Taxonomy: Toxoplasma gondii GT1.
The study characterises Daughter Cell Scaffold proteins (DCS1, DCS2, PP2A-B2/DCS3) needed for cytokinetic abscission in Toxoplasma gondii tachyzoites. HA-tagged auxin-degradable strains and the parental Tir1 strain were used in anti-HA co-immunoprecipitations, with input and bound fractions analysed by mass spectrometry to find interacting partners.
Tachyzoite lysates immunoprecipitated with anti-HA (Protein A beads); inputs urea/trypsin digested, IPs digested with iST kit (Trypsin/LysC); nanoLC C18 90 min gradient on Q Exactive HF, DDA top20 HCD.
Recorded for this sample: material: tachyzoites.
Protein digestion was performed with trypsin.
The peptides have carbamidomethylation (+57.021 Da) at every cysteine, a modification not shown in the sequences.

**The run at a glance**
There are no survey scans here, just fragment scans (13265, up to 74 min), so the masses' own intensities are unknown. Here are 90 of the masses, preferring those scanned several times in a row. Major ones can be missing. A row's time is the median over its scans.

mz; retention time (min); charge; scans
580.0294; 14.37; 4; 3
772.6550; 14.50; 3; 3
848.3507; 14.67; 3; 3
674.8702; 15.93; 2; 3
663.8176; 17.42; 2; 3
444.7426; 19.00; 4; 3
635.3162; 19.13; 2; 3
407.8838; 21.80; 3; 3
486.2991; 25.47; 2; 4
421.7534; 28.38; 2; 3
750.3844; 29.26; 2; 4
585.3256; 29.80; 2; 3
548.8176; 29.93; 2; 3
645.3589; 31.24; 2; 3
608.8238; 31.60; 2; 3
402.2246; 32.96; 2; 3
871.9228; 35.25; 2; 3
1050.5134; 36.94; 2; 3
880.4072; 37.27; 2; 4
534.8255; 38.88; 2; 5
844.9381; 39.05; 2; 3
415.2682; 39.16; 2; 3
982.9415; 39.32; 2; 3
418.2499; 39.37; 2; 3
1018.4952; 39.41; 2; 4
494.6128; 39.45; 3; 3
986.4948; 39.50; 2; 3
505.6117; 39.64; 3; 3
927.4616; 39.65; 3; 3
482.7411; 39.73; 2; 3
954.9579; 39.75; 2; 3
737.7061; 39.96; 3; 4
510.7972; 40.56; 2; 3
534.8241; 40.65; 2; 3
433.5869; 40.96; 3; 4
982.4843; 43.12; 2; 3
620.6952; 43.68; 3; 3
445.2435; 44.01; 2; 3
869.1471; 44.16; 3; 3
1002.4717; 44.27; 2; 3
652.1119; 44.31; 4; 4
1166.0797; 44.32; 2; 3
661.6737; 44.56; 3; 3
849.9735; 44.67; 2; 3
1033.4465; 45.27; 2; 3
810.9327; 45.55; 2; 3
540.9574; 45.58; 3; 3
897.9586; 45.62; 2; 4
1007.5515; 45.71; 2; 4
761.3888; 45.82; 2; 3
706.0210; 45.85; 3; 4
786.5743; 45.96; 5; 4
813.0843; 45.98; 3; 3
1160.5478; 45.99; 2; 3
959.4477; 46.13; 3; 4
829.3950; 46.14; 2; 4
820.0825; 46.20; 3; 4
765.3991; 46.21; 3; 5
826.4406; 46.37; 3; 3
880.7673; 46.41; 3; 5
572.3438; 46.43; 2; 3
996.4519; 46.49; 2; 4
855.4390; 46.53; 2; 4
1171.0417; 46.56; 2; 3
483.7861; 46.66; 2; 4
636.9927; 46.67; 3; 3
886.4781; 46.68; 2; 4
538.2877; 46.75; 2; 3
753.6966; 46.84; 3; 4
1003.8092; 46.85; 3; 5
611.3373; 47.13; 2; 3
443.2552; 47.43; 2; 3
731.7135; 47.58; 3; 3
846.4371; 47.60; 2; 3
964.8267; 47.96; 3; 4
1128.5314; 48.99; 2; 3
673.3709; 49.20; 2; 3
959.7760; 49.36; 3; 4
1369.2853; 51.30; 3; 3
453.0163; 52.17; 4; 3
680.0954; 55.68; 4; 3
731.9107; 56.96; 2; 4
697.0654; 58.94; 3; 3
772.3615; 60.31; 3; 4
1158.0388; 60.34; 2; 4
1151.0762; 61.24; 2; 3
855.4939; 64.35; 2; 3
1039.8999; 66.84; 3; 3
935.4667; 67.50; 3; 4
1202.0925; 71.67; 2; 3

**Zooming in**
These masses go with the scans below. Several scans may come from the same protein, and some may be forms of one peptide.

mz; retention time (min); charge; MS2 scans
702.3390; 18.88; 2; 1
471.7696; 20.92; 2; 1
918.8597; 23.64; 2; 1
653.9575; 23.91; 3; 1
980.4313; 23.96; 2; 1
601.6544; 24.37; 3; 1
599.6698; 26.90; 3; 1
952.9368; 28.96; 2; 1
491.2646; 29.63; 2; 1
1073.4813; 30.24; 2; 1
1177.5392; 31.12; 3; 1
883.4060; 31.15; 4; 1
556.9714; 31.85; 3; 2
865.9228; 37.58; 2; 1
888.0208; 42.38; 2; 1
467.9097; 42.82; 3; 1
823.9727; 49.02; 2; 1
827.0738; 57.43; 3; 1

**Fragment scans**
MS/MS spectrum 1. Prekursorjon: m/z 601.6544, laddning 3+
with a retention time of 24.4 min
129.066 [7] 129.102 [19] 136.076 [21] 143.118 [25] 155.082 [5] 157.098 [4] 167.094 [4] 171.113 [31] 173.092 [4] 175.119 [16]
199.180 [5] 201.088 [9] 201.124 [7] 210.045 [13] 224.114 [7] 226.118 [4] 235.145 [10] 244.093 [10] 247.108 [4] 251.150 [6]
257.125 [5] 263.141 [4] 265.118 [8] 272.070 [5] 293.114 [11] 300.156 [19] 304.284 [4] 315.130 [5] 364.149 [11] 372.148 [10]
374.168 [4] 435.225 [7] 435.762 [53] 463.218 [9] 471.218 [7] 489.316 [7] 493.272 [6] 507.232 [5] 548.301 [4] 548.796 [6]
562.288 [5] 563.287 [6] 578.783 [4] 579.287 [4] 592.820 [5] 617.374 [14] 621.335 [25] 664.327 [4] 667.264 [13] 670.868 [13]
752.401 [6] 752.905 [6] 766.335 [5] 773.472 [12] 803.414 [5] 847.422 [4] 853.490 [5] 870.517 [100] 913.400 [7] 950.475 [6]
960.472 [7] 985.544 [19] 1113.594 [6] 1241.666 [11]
Peak assignments: y_1 at 175.119 | y_4 at 489.316 | y_5 at 617.374 | y_8 at 870.517 | y_8^2 at 435.762 | y_9 at 985.544 | y_9^2 at 493.272 | y_10 at 1113.594 | y_11^2 at 592.820 | y_12 at 1241.666 | y_12^2 at 621.335 | y_13^2 at 670.868 | y_14^2 at 752.401 | b_2 at 171.113 | b_3 at 300.156 | b_4 at 463.218 | b_5 at 562.288 | y_8-NH3 at 853.490 | y_10-H2O^2 at 548.301 | y_10-NH3^2 at 548.796 | a_2 at 143.118 | a_4 at 435.225 | internal GA at 129.066 | internal VG-CO at 129.102 | internal PG at 155.082 | internal VG at 157.098 | internal AE-CO at 173.092 | internal AE at 201.088 | internal YV-CO at 235.145 | internal QD at 244.093 | internal GAQ at 257.125 | internal YV at 263.141 | internal EY-CO at 265.118 | internal EY at 293.114 | internal AQD at 315.130 | internal AEY at 364.149 | imm. Y at 136.076 | y_14^2+i at 752.905
Peptide call: VAEYVGAQDPGVQSVKR - 99%

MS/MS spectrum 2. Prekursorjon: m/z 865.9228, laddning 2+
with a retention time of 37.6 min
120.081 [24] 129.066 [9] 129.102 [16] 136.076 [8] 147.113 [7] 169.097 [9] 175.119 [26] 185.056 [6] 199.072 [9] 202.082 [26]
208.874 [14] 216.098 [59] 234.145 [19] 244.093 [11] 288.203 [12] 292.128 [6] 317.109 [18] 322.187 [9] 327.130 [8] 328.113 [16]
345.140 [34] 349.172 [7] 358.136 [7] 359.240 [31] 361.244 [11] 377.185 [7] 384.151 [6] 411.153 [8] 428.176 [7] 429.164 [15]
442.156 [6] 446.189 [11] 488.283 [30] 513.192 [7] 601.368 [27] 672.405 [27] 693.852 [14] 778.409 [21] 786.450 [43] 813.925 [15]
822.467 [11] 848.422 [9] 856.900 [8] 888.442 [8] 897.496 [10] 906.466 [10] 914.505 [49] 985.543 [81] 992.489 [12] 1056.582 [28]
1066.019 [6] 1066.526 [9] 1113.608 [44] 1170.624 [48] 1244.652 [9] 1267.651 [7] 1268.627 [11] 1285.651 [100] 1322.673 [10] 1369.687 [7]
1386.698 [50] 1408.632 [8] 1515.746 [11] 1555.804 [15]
Peak assignments: y_1 at 175.119 | y_2 at 288.203 | y_3 at 359.240 | y_4 at 488.283 | y_5 at 601.368 | y_6 at 672.405 | y_7 at 786.450 | y_8 at 914.505 | y_9 at 985.543 | y_10 at 1056.582 | y_11 at 1113.608 | y_12 at 1170.624 | y_13 at 1285.651 | y_14 at 1386.698 | y_14^2 at 693.852 | y_15 at 1515.746 | b_2 at 216.098 | b_3 at 345.140 | b_4 at 446.189 | y_13-H2O at 1267.651 | y_13-NH3 at 1268.627 | b_2-NH3 at 199.072 | b_3-H2O at 327.130 | b_3-NH3 at 328.113 | b_4-H2O at 428.176 | b_4-NH3 at 429.164 | internal GA at 129.066 | internal NE at 244.093
Peptide call: TNETN[Deamidated]GGAAQNALEALR - 99%

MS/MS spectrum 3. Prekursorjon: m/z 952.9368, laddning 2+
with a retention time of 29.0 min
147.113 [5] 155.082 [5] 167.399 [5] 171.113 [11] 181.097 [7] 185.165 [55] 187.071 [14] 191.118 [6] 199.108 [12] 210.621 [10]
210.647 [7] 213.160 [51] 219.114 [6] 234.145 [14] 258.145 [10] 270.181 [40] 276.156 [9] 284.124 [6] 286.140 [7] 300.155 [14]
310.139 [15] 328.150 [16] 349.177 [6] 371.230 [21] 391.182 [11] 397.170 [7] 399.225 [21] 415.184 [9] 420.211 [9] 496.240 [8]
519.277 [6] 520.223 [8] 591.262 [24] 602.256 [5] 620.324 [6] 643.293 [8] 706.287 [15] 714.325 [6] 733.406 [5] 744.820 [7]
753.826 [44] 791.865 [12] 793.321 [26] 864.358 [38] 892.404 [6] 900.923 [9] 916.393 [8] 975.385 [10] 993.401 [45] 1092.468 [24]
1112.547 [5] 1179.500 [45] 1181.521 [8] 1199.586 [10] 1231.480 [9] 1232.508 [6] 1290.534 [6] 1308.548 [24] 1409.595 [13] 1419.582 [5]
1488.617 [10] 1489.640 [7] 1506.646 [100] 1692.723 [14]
Peak assignments: y_1 at 147.113 | y_2 at 276.156 | y_3 at 391.182 | y_4 at 520.223 | y_5 at 591.262 | y_6 at 706.287 | y_7 at 793.321 | y_8 at 864.358 | y_9 at 993.401 | y_10 at 1092.468 | y_11 at 1179.500 | y_12 at 1308.548 | y_13 at 1409.595 | y_14 at 1506.646 | y_14^2 at 753.826 | y_16 at 1692.723 | b_2 at 213.160 | b_3 at 270.181 | b_4 at 399.225 | b_11 at 1112.547 | b_12 at 1199.586 | y_2-H2O at 258.145 | y_9-H2O at 975.385 | y_12-H2O at 1290.534 | y_14-H2O^2 at 744.820 | a_2 at 185.165 | a_4 at 371.230 | internal LG at 171.113 | internal PT-H2O at 181.097 | internal GE at 187.071 | internal PT at 199.108 | internal GEP at 284.124 | internal LGE at 300.155 | internal EPT-H2O at 310.139 | internal EPT at 328.150 | internal PTES at 415.184 | internal PTESVE at 643.293
Peptide call: VLGEPTESVEASDAEDEK - 99%

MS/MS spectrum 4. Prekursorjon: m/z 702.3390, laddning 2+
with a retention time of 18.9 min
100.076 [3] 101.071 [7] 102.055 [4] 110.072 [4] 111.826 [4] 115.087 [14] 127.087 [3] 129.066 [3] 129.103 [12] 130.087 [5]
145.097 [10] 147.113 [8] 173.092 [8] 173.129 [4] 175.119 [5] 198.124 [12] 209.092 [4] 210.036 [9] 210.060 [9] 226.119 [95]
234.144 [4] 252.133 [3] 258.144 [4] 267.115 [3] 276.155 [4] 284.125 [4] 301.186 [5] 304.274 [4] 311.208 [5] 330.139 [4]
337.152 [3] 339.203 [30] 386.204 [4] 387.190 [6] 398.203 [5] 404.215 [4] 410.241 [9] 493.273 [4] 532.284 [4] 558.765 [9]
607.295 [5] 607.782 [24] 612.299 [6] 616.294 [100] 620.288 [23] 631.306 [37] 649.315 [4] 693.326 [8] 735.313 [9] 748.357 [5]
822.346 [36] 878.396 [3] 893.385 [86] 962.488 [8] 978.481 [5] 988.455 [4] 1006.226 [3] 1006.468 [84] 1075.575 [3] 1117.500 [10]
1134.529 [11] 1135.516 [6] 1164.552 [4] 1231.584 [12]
Peak assignments: y_1 at 147.113 | y_2 at 276.155 | y_3 at 404.215 | y_5 at 620.288 | y_6 at 735.313 | y_7 at 822.346 | y_8 at 893.385 | y_9 at 1006.468 | y_10 at 1134.529 | y_11 at 1231.584 | y_11^2 at 616.294 | b_2 at 173.092 | b_4 at 398.203 | y_1-H2O at 129.103 | y_1-NH3 at 130.087 | y_2-H2O at 258.144 | y_3-H2O at 386.204 | y_3-NH3 at 387.190 | y_9-H2O at 988.455 | y_10-NH3 at 1117.500 | y_10-H2O^2 at 558.765 | y_11-NH3^2 at 607.782 | b_3-H2O at 252.133 | b_5-H2O at 493.273 | a_2 at 145.097 | prec-H2O^2 at 693.326 | internal PQ-CO at 198.124 | internal PQ at 226.119 | internal PQI at 339.203 | internal PQIA at 410.241 | internal PQIASD at 612.299 | imm. Q at 101.071 | imm. E at 102.055
Peptide call: ATPQIASDSEQEK - 99%

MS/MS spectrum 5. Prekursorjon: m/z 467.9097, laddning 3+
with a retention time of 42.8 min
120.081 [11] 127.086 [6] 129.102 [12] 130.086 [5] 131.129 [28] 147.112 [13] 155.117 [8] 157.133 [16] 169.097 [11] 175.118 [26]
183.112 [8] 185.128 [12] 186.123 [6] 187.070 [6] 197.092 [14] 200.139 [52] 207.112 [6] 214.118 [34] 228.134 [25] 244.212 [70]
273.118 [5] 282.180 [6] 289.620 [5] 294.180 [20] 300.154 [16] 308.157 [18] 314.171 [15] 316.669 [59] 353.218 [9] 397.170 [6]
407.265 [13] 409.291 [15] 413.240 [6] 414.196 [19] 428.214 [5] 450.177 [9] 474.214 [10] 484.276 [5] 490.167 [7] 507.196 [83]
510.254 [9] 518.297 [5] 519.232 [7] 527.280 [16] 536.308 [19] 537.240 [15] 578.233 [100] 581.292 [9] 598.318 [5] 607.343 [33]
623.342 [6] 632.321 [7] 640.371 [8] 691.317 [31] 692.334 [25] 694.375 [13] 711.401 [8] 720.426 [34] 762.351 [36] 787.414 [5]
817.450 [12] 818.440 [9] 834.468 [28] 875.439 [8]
Peak assignments: y_1 at 175.118 | y_3 at 450.177 | y_4 at 507.196 | y_5 at 578.233 | y_5^2 at 289.620 | y_6 at 691.317 | y_7 at 762.351 | y_8 at 875.439 | b_2 at 228.134 | b_4 at 414.196 | b_5 at 527.280 | b_7 at 711.401 | y_2-NH3 at 273.118 | y_4-NH3 at 490.167 | b_4-NH3 at 397.170 | b_5-NH3 at 510.254 | b_6-NH3 at 623.342 | b_7-NH3 at 694.375 | a_2 at 200.139 | internal IA-CO at 157.133 | internal IA at 185.128 | internal GE at 187.070 | internal IGE at 300.154 | internal IGEI at 413.240
Peptide call: NIGEIIALAGCDR - 99%

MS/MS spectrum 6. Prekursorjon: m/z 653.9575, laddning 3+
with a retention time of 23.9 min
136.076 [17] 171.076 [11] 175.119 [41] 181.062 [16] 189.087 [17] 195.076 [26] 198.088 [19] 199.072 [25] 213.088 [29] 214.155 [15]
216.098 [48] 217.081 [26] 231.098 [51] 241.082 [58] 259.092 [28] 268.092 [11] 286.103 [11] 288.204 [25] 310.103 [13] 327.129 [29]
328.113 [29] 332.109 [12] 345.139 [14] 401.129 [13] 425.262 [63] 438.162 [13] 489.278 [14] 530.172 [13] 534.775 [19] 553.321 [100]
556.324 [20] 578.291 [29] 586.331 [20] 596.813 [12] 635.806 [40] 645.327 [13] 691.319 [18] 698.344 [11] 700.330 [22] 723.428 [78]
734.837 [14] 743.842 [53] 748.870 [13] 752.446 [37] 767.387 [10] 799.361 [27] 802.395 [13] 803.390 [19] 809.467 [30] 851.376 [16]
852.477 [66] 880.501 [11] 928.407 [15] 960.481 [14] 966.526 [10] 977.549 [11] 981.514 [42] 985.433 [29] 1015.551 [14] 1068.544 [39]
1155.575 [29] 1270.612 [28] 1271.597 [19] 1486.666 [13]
Peak assignments: y_1 at 175.119 | y_2 at 288.204 | y_3 at 425.262 | y_4 at 553.321 | y_6 at 723.428 | y_7 at 852.477 | y_8 at 981.514 | y_9 at 1068.544 | y_9^2 at 534.775 | y_10 at 1155.575 | y_10^2 at 578.291 | y_11 at 1270.612 | y_11^2 at 635.806 | y_12^2 at 700.330 | y_13 at 1486.666 | y_13^2 at 743.842 | y_15^2 at 851.376 | b_2 at 259.092 | y_12-H2O^2 at 691.319 | y_13-H2O^2 at 734.837 | y_14-NH3^2 at 799.361 | b_2-H2O at 241.082 | b_3-H2O at 328.113 | a_2 at 231.098 | internal ES-CO at 189.087 | internal SQ-H2O at 198.088 | internal ES-H2O at 199.072 | internal SQ at 216.098 | internal ES at 217.081 | internal ESQ-H2O at 327.129 | internal SED at 332.109 | internal ESQ at 345.139
Peptide call: EESQSEDSSEEAVQHLR - 99%

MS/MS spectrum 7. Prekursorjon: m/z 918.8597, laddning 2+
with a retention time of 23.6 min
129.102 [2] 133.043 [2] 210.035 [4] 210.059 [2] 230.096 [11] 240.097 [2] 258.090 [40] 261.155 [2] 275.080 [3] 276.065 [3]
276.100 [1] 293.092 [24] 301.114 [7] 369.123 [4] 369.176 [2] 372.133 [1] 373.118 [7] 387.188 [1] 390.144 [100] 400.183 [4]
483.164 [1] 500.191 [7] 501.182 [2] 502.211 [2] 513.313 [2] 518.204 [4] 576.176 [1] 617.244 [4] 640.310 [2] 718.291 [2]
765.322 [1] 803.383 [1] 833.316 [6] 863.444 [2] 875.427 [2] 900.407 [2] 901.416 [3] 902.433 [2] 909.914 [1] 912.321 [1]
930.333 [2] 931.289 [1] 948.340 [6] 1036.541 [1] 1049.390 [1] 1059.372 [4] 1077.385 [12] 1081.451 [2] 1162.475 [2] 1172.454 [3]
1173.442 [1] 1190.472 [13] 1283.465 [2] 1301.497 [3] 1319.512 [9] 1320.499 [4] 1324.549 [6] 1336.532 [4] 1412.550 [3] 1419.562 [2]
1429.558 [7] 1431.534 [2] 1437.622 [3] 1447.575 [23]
Peak assignments: y_2 at 293.092 | y_3 at 390.144 | y_4 at 518.204 | b_3 at 387.188 | b_4 at 502.211 | b_5 at 617.244 | b_6 at 718.291 | b_7 at 833.316 | b_8 at 948.340 | b_9 at 1077.385 | b_10 at 1190.472 | b_11 at 1319.512 | b_12 at 1447.575 | y_2-H2O at 275.080 | y_2-NH3 at 276.065 | y_3-H2O at 372.133 | y_3-NH3 at 373.118 | y_4-H2O at 500.191 | b_3-H2O at 369.176 | b_8-H2O at 930.333 | b_9-H2O at 1059.372 | b_10-H2O at 1172.454 | b_10-NH3 at 1173.442 | b_11-H2O at 1301.497 | b_12-H2O at 1429.558 | a_9 at 1049.390 | a_10 at 1162.475 | internal PC-CO at 230.096 | internal PC at 258.090 | imm. C(cam) at 133.043
Peptide call: KEEDDTDDEIEQPCN - 99%

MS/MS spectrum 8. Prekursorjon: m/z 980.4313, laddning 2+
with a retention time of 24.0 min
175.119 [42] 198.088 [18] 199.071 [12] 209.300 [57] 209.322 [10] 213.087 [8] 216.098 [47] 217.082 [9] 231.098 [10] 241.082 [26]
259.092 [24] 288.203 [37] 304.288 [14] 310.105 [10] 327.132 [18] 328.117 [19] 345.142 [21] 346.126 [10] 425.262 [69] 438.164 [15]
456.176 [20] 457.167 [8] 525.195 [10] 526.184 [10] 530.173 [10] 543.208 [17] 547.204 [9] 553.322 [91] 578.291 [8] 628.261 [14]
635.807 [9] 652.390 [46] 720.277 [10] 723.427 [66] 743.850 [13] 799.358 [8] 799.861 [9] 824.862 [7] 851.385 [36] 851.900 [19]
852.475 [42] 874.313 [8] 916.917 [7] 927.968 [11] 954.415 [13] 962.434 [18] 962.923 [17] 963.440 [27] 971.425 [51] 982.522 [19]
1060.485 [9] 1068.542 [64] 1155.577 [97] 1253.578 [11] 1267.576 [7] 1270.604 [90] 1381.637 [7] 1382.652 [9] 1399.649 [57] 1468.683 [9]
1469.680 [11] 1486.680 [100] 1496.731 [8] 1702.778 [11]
The same neutral mass as scan 6, in a different charge state and at about the same time. The peaks in common include that scan's y_9, y_10, y_10^2, y_11, y_11^2, y_13, y_13^2 and y_15^2.
Peak assignments: y_1 at 175.119 | y_2 at 288.203 | y_3 at 425.262 | y_4 at 553.322 | y_5 at 652.390 | y_6 at 723.427 | y_7 at 852.475 | y_9 at 1068.542 | y_10 at 1155.577 | y_10^2 at 578.291 | y_11 at 1270.604 | y_11^2 at 635.807 | y_12 at 1399.649 | y_13 at 1486.680 | y_13^2 at 743.850 | y_15^2 at 851.385 | b_2 at 259.092 | b_3 at 346.126 | y_11-NH3 at 1253.578 | y_12-H2O at 1381.637 | y_13-H2O at 1468.683 | y_14-NH3^2 at 799.358 | b_2-H2O at 241.082 | b_3-H2O at 328.117 | b_4-H2O at 456.176 | b_5-H2O at 543.208 | b_8-H2O at 874.313 | a_2 at 231.098 | prec-H2O^2 at 971.425 | internal SQ-H2O at 198.088 | internal ES-H2O at 199.071 | internal SQ at 216.098 | internal ES at 217.082 | internal ESQ-H2O at 327.132 | internal ESQ at 345.142 | y_14-NH3^2+i at 799.861 | y_12-H2O+i at 1382.652 | y_13-H2O+i at 1469.680
Peptide call: EESQSEDSSEEAVQHLR - 99%

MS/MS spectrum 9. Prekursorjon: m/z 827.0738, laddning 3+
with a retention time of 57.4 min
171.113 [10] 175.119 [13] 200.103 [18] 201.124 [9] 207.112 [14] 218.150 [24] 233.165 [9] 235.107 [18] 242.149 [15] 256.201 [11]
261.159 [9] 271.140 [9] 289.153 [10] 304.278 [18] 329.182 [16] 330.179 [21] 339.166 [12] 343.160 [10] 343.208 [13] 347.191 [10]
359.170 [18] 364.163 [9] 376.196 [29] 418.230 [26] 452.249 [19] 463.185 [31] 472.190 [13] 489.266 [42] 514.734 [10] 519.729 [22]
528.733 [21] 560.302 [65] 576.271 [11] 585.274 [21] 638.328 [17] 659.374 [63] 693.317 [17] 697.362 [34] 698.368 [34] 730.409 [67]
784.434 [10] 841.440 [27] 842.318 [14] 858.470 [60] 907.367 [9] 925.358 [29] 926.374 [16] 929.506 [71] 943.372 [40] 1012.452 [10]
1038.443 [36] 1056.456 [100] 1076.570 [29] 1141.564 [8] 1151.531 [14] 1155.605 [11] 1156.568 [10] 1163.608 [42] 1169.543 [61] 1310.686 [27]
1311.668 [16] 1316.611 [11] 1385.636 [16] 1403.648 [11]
Peak assignments: y_2 at 218.150 | y_3 at 347.191 | y_4 at 418.230 | y_5 at 489.266 | y_6 at 560.302 | y_7 at 659.374 | y_8 at 730.409 | y_9 at 858.470 | y_10 at 929.506 | y_11 at 1076.570 | y_12 at 1163.608 | y_13 at 1310.686 | b_7 at 842.318 | b_8 at 943.372 | b_8^2 at 472.190 | b_9 at 1056.456 | b_9^2 at 528.733 | b_10 at 1169.543 | b_10^2 at 585.274 | b_11 at 1316.611 | b_12 at 1403.648 | y_2-NH3 at 201.124 | y_3-H2O at 329.182 | y_9-NH3 at 841.440 | b_8-H2O at 925.358 | b_8-H2O^2 at 463.185 | b_9-H2O at 1038.443 | b_9-H2O^2 at 519.729 | b_10-H2O at 1151.531 | b_10-H2O^2 at 576.271 | b_12-H2O at 1385.636 | b_12-H2O^2 at 693.317 | internal GI at 171.113 | internal AQ at 200.103 | internal FS-CO at 207.112 | internal LF-CO at 233.165 | internal FS at 235.107 | internal AVA at 242.149 | internal LF at 261.159 | internal AQA at 271.140 | internal AAAE at 343.160
Peptide call: EGIHCNMTLLFSFAQAVAAAEAK - 99%

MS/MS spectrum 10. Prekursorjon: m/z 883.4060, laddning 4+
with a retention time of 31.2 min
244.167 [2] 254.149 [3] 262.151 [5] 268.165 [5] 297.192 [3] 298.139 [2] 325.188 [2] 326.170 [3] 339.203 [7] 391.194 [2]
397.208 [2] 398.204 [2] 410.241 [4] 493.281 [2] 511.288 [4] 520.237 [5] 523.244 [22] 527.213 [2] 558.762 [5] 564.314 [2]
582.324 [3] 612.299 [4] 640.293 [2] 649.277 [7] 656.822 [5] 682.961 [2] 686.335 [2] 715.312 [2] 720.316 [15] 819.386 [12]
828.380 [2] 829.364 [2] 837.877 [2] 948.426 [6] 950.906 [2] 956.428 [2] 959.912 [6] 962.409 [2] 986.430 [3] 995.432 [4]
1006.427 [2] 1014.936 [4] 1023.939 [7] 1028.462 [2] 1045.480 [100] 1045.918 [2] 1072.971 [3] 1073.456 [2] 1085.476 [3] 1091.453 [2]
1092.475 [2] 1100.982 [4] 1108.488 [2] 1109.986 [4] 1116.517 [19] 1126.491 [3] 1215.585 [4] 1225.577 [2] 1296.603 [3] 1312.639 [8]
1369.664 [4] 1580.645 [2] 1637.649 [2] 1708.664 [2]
Peak assignments: y_2 at 262.151 | y_3 at 391.194 | y_4 at 520.237 | y_5 at 649.277 | y_6 at 720.316 | y_7 at 819.386 | y_8 at 948.426 | y_9 at 1045.480 | y_9^2 at 523.244 | y_10 at 1116.517 | y_10^2 at 558.762 | y_11 at 1215.585 | y_12 at 1312.639 | y_12^2 at 656.822 | y_13 at 1369.664 | b_4 at 398.204 | b_5 at 511.288 | b_6 at 582.324 | b_22^2 at 1109.986 | y_9-NH3 at 1028.462 | b_5-H2O at 493.281 | b_6-H2O at 564.314 | b_22-H2O^2 at 1100.982 | internal GPV at 254.149 | internal PVA at 268.165 | internal APE at 298.139 | internal AGPV at 325.188 | internal PEV at 326.170 | internal PQI at 339.203 | internal VAPE at 397.208 | internal PQIA at 410.241 | internal PQIASD at 612.299
Peptide call: ATPQIASDSEQEKGTSSEEDAGPVAPEVAEEESR - 99%

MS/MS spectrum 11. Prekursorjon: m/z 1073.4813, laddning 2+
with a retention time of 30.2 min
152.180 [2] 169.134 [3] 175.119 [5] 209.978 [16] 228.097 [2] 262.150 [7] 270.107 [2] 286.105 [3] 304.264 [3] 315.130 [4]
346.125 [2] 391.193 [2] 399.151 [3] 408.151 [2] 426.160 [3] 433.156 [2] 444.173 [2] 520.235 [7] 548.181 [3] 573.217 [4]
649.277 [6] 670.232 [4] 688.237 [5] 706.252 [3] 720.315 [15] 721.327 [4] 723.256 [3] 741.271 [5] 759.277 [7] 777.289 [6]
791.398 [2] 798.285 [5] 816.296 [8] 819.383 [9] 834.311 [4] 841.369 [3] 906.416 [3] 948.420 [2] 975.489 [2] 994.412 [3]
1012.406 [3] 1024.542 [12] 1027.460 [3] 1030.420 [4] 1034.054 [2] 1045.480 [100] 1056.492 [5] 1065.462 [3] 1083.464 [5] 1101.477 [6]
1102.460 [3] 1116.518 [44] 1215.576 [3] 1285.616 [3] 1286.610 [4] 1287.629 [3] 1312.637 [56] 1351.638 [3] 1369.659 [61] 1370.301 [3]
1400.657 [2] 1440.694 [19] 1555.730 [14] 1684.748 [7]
Against scan 10, the neutral mass is about 1384.65 Da lighter. The peaks in common include scan 10's y_6, y_7, y_8, y_9, y_10, y_11, y_12 and y_13.
Peak assignments: y_1 at 175.119 | y_2 at 262.150 | y_3 at 391.193 | y_4 at 520.235 | y_5 at 649.277 | y_6 at 720.315 | y_7 at 819.383 | y_8 at 948.420 | y_9 at 1045.480 | y_10 at 1116.518 | y_11 at 1215.576 | y_12 at 1312.637 | y_13 at 1369.659 | y_14 at 1440.694 | y_15 at 1555.730 | b_7 at 706.252 | b_8 at 777.289 | b_9 at 834.311 | b_12 at 1101.477 | y_9-H2O at 1027.460 | y_13-H2O at 1351.638 | b_3-H2O at 228.097 | b_4-H2O at 315.130 | b_5-H2O at 444.173 | b_6-H2O at 573.217 | b_7-H2O at 688.237 | b_8-H2O at 759.277 | b_9-H2O at 816.296 | b_12-H2O at 1083.464 | internal SEE at 346.125 | internal SSEE at 433.156
Peptide call: GTSSEEDAGPVAPEVAEEESR - 99%

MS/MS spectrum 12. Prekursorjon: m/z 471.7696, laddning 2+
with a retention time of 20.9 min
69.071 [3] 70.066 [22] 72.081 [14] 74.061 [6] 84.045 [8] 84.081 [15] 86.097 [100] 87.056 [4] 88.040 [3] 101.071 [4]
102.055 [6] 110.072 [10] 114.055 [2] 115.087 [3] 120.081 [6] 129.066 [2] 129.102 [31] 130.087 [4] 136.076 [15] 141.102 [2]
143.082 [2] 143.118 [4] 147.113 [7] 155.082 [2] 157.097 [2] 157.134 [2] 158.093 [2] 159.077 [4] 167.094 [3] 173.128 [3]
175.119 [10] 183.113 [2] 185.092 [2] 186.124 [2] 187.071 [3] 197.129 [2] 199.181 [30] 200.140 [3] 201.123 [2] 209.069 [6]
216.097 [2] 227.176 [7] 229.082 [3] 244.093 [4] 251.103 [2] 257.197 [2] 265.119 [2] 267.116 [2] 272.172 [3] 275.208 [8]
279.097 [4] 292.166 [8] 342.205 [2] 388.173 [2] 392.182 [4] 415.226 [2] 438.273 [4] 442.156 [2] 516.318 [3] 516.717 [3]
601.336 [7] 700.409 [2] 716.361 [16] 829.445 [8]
Peak assignments: y_1 at 147.113 | y_2 at 275.208 | y_3 at 438.273 | y_4 at 601.336 | y_5 at 716.361 | y_6 at 829.445 | y_6^2 at 415.226 | b_2 at 227.176 | b_3 at 342.205 | y_1-H2O at 129.102 | y_1-NH3 at 130.087 | y_2-H2O at 257.197 | a_2 at 199.181 | internal DY-CO at 251.103 | internal DY at 279.097 | internal YK at 292.166 | internal LDY at 392.182 | imm. K-NH3 at 84.081 | imm. L/I at 86.097 | imm. D at 88.040 | imm. Y at 136.076
Peptide call: ILDYYKK - 99%

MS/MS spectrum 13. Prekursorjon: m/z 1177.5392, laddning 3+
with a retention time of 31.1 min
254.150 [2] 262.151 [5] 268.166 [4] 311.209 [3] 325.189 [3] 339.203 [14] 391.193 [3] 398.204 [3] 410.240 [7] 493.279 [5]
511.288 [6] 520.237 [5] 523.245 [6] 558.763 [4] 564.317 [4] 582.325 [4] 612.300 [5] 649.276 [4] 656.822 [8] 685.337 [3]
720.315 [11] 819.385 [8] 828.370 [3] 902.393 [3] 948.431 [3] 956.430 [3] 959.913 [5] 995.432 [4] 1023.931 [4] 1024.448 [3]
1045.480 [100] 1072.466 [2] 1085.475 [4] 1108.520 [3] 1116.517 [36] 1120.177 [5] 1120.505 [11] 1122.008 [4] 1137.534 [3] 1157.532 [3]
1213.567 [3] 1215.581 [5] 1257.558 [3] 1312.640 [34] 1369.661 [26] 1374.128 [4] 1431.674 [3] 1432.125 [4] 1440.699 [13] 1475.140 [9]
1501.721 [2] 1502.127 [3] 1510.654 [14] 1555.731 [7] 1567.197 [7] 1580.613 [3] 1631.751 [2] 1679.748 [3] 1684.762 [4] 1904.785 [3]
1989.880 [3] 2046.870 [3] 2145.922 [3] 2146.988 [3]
Same neutral mass as scan 10, at another charge and at about the same time. The peaks in common include that scan's y_9, y_9^2, y_10, y_10^2, y_11, y_12, y_12^2 and y_13.
Peak assignments: y_2 at 262.151 | y_3 at 391.193 | y_4 at 520.237 | y_5 at 649.276 | y_6 at 720.315 | y_7 at 819.385 | y_8 at 948.431 | y_9 at 1045.480 | y_9^2 at 523.245 | y_10 at 1116.517 | y_10^2 at 558.763 | y_11 at 1215.581 | y_12 at 1312.640 | y_12^2 at 656.822 | y_13 at 1369.661 | y_13^2 at 685.337 | y_14 at 1440.699 | y_15 at 1555.731 | y_16 at 1684.762 | y_21 at 2145.922 | y_22^2 at 1137.534 | y_28^2 at 1475.140 | y_29^2 at 1510.654 | y_30^2 at 1567.197 | y_32^2 at 1679.748 | y_32^3 at 1120.177 | b_4 at 398.204 | b_5 at 511.288 | b_6 at 582.325 | b_12 at 1257.558 | b_5-H2O at 493.279 | b_6-H2O at 564.317 | b_21-H2O^2 at 1072.466 | internal GPV at 254.150 | internal PVA at 268.166 | internal AGPV at 325.189 | internal PQI at 339.203 | internal PQIA at 410.240 | internal PQIASD at 612.300 | y_32^3+i at 1120.505
Peptide call: ATPQIASDSEQEKGTSSEEDAGPVAPEVAEEESR - 99%

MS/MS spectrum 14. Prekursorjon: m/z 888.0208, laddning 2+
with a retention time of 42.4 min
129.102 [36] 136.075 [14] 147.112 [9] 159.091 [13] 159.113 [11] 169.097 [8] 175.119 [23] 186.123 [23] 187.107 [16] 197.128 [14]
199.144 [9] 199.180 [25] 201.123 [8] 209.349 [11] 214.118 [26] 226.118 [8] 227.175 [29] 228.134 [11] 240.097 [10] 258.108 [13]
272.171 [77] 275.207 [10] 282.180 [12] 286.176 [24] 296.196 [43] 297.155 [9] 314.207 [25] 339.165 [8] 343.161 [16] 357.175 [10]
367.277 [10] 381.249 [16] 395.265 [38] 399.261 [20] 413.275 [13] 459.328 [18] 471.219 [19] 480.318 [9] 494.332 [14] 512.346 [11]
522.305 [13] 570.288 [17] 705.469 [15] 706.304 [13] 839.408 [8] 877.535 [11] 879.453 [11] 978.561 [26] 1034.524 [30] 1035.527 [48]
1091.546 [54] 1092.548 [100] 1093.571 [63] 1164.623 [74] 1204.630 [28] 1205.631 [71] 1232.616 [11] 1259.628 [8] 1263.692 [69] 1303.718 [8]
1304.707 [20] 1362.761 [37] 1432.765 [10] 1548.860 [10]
Peak assignments: y_1 at 147.112 | y_2 at 275.207 | y_4 at 459.328 | y_6 at 705.469 | y_9 at 978.561 | y_11 at 1164.623 | y_12 at 1263.692 | y_13 at 1362.761 | y_15 at 1548.860 | b_2 at 227.175 | b_3 at 314.207 | b_4 at 413.275 | b_5 at 512.346 | y_1-H2O at 129.102 | b_3-H2O at 296.196 | b_4-H2O at 395.265 | b_5-H2O at 494.332 | a_2 at 199.180 | internal SVV at 286.176 | internal LSVV at 399.261
Peptide call: LLSVVVADTGDFVALKK - 99%
Likely also present: NVEQVLGPVNSDVFTR [z=2] - y_1 at 175.119 | b_2 at 214.118 | b_3 at 343.161 | b_4 at 471.219 | y_4 at 522.305 | b_5 at 570.288 | y_9 at 1034.524 | y_10 at 1091.546 | y_11 at 1204.630

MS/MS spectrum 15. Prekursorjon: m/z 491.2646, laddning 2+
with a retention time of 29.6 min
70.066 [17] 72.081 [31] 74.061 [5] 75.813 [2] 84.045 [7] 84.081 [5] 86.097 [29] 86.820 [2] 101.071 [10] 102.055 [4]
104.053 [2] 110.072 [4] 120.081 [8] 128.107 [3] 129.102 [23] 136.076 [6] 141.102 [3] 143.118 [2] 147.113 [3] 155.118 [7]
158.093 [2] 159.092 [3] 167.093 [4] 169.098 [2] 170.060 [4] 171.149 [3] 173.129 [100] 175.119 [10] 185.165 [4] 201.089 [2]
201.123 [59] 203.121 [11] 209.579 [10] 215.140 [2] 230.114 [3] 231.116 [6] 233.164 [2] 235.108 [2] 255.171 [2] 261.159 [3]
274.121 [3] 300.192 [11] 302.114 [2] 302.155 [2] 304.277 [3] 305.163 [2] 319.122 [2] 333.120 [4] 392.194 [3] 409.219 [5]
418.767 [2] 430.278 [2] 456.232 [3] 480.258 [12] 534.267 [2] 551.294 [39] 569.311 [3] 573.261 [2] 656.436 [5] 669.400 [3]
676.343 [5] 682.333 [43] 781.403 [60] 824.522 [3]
Peak assignments: y_1 at 175.119 | y_3 at 409.219 | y_4 at 480.258 | y_5 at 551.294 | y_6 at 682.333 | y_7 at 781.403 | b_2 at 201.123 | b_3 at 300.192 | y_1-NH3 at 158.093 | y_2-NH3 at 305.163 | y_3-NH3 at 392.194 | y_5-NH3 at 534.267 | a_1 at 74.061 | a_2 at 173.129 | internal VM-CO at 203.121 | internal AAS at 230.114 | internal VM at 231.116 | internal SF at 235.108 | internal MAA at 274.121 | internal VMA at 302.155 | imm. V at 72.081 | imm. M at 104.053 | imm. F at 120.081
Peptide call: TVVMAASFR - 99%

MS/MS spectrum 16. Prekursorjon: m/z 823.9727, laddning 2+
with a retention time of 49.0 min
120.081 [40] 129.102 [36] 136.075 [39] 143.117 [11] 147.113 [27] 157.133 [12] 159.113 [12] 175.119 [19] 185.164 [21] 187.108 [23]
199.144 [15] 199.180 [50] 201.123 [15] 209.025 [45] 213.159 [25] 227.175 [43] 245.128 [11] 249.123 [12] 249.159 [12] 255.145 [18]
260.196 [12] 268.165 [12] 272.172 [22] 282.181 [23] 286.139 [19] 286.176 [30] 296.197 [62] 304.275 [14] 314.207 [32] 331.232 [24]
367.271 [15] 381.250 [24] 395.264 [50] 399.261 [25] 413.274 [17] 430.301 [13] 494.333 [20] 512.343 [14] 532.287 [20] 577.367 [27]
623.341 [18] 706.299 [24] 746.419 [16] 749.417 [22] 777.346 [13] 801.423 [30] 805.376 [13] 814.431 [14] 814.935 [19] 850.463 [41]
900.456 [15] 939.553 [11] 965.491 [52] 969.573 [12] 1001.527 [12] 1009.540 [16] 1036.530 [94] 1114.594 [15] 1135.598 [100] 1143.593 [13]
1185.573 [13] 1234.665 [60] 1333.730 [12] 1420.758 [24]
Against scan 14, this peptide measures about 128.10 Da lighter. Recurring here: that scan's b_2, b_3, b_4, b_5 and y_1. Shifted by that mass: scan 14's y_4 to 331.232 (y_3 here), y_6 to 577.367 (y_5 here), y_9 to 850.463 (y_8 here), y_11 to 1036.530 (y_10 here), y_12 to 1135.598 (y_11 here).
Peak assignments: y_1 at 147.113 | y_2 at 260.196 | y_3 at 331.232 | y_4 at 430.301 | y_5 at 577.367 | y_7 at 749.417 | y_8 at 850.463 | y_9 at 965.491 | y_10 at 1036.530 | y_11 at 1135.598 | y_12 at 1234.665 | y_13 at 1333.730 | y_14 at 1420.758 | b_2 at 227.175 | b_3 at 314.207 | b_4 at 413.274 | b_5 at 512.343 | y_1-H2O at 129.102 | b_3-H2O at 296.197 | b_4-H2O at 395.264 | b_5-H2O at 494.333 | a_2 at 199.180 | internal SV-CO at 159.113 | internal SV at 187.108 | internal VV at 199.144 | internal LS at 201.123 | internal SVV-H2O at 268.165 | internal VAD at 286.139 | internal SVV at 286.176 | internal LSVV at 399.261 | imm. F at 120.081
Peptide call: LLSVVVADTGDFVALK - 99%

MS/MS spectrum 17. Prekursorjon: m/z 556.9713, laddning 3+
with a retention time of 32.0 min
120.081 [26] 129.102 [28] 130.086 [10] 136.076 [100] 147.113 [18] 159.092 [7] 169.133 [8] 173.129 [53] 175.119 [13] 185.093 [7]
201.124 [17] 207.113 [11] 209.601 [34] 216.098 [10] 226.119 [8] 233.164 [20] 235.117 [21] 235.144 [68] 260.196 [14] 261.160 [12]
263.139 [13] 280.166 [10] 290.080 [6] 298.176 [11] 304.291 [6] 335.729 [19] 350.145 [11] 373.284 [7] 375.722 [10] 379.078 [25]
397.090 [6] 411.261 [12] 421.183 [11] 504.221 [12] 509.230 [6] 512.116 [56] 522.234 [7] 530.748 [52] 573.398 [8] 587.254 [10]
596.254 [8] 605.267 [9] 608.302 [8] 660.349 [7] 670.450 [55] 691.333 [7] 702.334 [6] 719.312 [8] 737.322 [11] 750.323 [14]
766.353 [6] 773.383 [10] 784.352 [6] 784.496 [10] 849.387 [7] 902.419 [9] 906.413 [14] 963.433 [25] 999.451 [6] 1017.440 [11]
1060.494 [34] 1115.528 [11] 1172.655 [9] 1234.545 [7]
Peak assignments: y_1 at 147.113 | y_2 at 260.196 | y_3 at 373.284 | y_5 at 573.398 | y_6 at 670.450 | y_6^2 at 335.729 | y_7 at 784.496 | y_11 at 1172.655 | b_2 at 263.139 | b_7 at 784.352 | b_9 at 999.451 | y_1-H2O at 129.102 | y_1-NH3 at 130.086 | b_7-H2O at 766.353 | a_2 at 235.144 | internal PSL-H2O at 280.166 | internal PSL at 298.176 | internal PHD at 350.145 | internal PSLL at 411.261 | internal PHDA at 421.183 | internal PHDAT at 522.234 | imm. Y at 136.076
Peptide call: YVPHDATTNPSLLLK - 99%

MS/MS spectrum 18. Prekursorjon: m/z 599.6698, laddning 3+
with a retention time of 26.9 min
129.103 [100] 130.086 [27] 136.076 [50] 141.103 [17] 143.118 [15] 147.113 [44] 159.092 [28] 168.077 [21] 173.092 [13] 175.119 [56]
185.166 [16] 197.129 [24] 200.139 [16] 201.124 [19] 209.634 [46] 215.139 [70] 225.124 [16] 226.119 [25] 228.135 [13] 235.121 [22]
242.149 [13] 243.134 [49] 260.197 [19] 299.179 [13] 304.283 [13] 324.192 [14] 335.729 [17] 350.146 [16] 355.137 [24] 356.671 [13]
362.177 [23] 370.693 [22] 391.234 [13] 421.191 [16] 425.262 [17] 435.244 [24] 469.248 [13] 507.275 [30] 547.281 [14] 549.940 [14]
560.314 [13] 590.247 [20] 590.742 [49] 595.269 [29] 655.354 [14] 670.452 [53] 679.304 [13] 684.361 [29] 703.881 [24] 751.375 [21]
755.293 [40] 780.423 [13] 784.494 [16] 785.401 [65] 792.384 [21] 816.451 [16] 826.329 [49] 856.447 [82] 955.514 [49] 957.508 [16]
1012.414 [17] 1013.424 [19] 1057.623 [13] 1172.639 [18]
Relative to scan 17, the neutral mass is about 128.10 Da heavier. Recurring here: that scan's y_1, y_2, y_6, y_6^2, y_7 and y_11. Moved by the same mass: that scan's b_2 to 391.234 (b_3 here).
Peak assignments: y_1 at 147.113 | y_2 at 260.197 | y_6 at 670.452 | y_6^2 at 335.729 | y_7 at 784.494 | y_10 at 1057.623 | y_11 at 1172.639 | y_12^2 at 655.354 | y_13^2 at 703.881 | b_3 at 391.234 | b_6^2 at 370.693 | y_1-H2O at 129.103 | y_1-NH3 at 130.086 | b_6-NH3^2 at 362.177 | internal PHD at 350.146 | imm. Y at 136.076
Peptide call: KYVPHDATTNPSLLLK - 99%

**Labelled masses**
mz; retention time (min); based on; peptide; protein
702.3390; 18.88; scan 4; ATPQIASDSEQEK; Uncharacterized protein (A0A125YI20)
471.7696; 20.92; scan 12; ILDYYKK; transaldolase (S7V2K7)
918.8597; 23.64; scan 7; KEEDDTDDEIEQPCN; Uncharacterized protein (A0A125YI20)
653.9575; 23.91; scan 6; EESQSEDSSEEAVQHLR; Uncharacterized protein (A0A125YI20)
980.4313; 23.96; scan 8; EESQSEDSSEEAVQHLR; Uncharacterized protein (A0A125YI20)
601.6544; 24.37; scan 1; VAEYVGAQDPGVQSVKR; transaldolase (S7V2K7)
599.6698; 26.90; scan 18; KYVPHDATTNPSLLLK; transaldolase (S7V2K7)
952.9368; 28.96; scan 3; VLGEPTESVEASDAEDEK; transaldolase (S7V2K7)
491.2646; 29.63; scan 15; TVVMAASFR; transaldolase (S7V2K7)
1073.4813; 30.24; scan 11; GTSSEEDAGPVAPEVAEEESR; Uncharacterized protein (A0A125YI20)
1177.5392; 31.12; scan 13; ATPQIASDSEQEKGTSSEEDAGPVAPEVAEEESR; Uncharacterized protein (A0A125YI20)
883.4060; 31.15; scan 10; ATPQIASDSEQEKGTSSEEDAGPVAPEVAEEESR; Uncharacterized protein (A0A125YI20)
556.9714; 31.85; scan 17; YVPHDATTNPSLLLK; transaldolase (S7V2K7)
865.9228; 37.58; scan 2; TNETN[Deamidated]GGAAQNALEALR; transaldolase (S7V2K7)
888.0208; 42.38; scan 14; LLSVVVADTGDFVALKK; transaldolase (S7V2K7)
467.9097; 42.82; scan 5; NIGEIIALAGCDR; transaldolase (S7V2K7)
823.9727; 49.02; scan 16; LLSVVVADTGDFVALK; transaldolase (S7V2K7)
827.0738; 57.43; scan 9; EGIHCNMTLLFSFAQAVAAAEAK; transaldolase (S7V2K7)

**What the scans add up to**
- Scans 1, 2, 3, 5, 9, 12, 14, 15, 16, 17 and 18: 11 peptides of transaldolase (TGGT1_229360, S7V2K7). These scans cover residues 204-252, 370-392, 403-409, 415-431, 443-464 and 485-502 of its 550 residues.
- Scans 4, 6, 7, 8, 10, 11 and 13: 5 peptides of Uncharacterized protein (TGGT1_244280, A0A125YI20). These scans cover residues 47-80 and 98-129 of its 129 residues.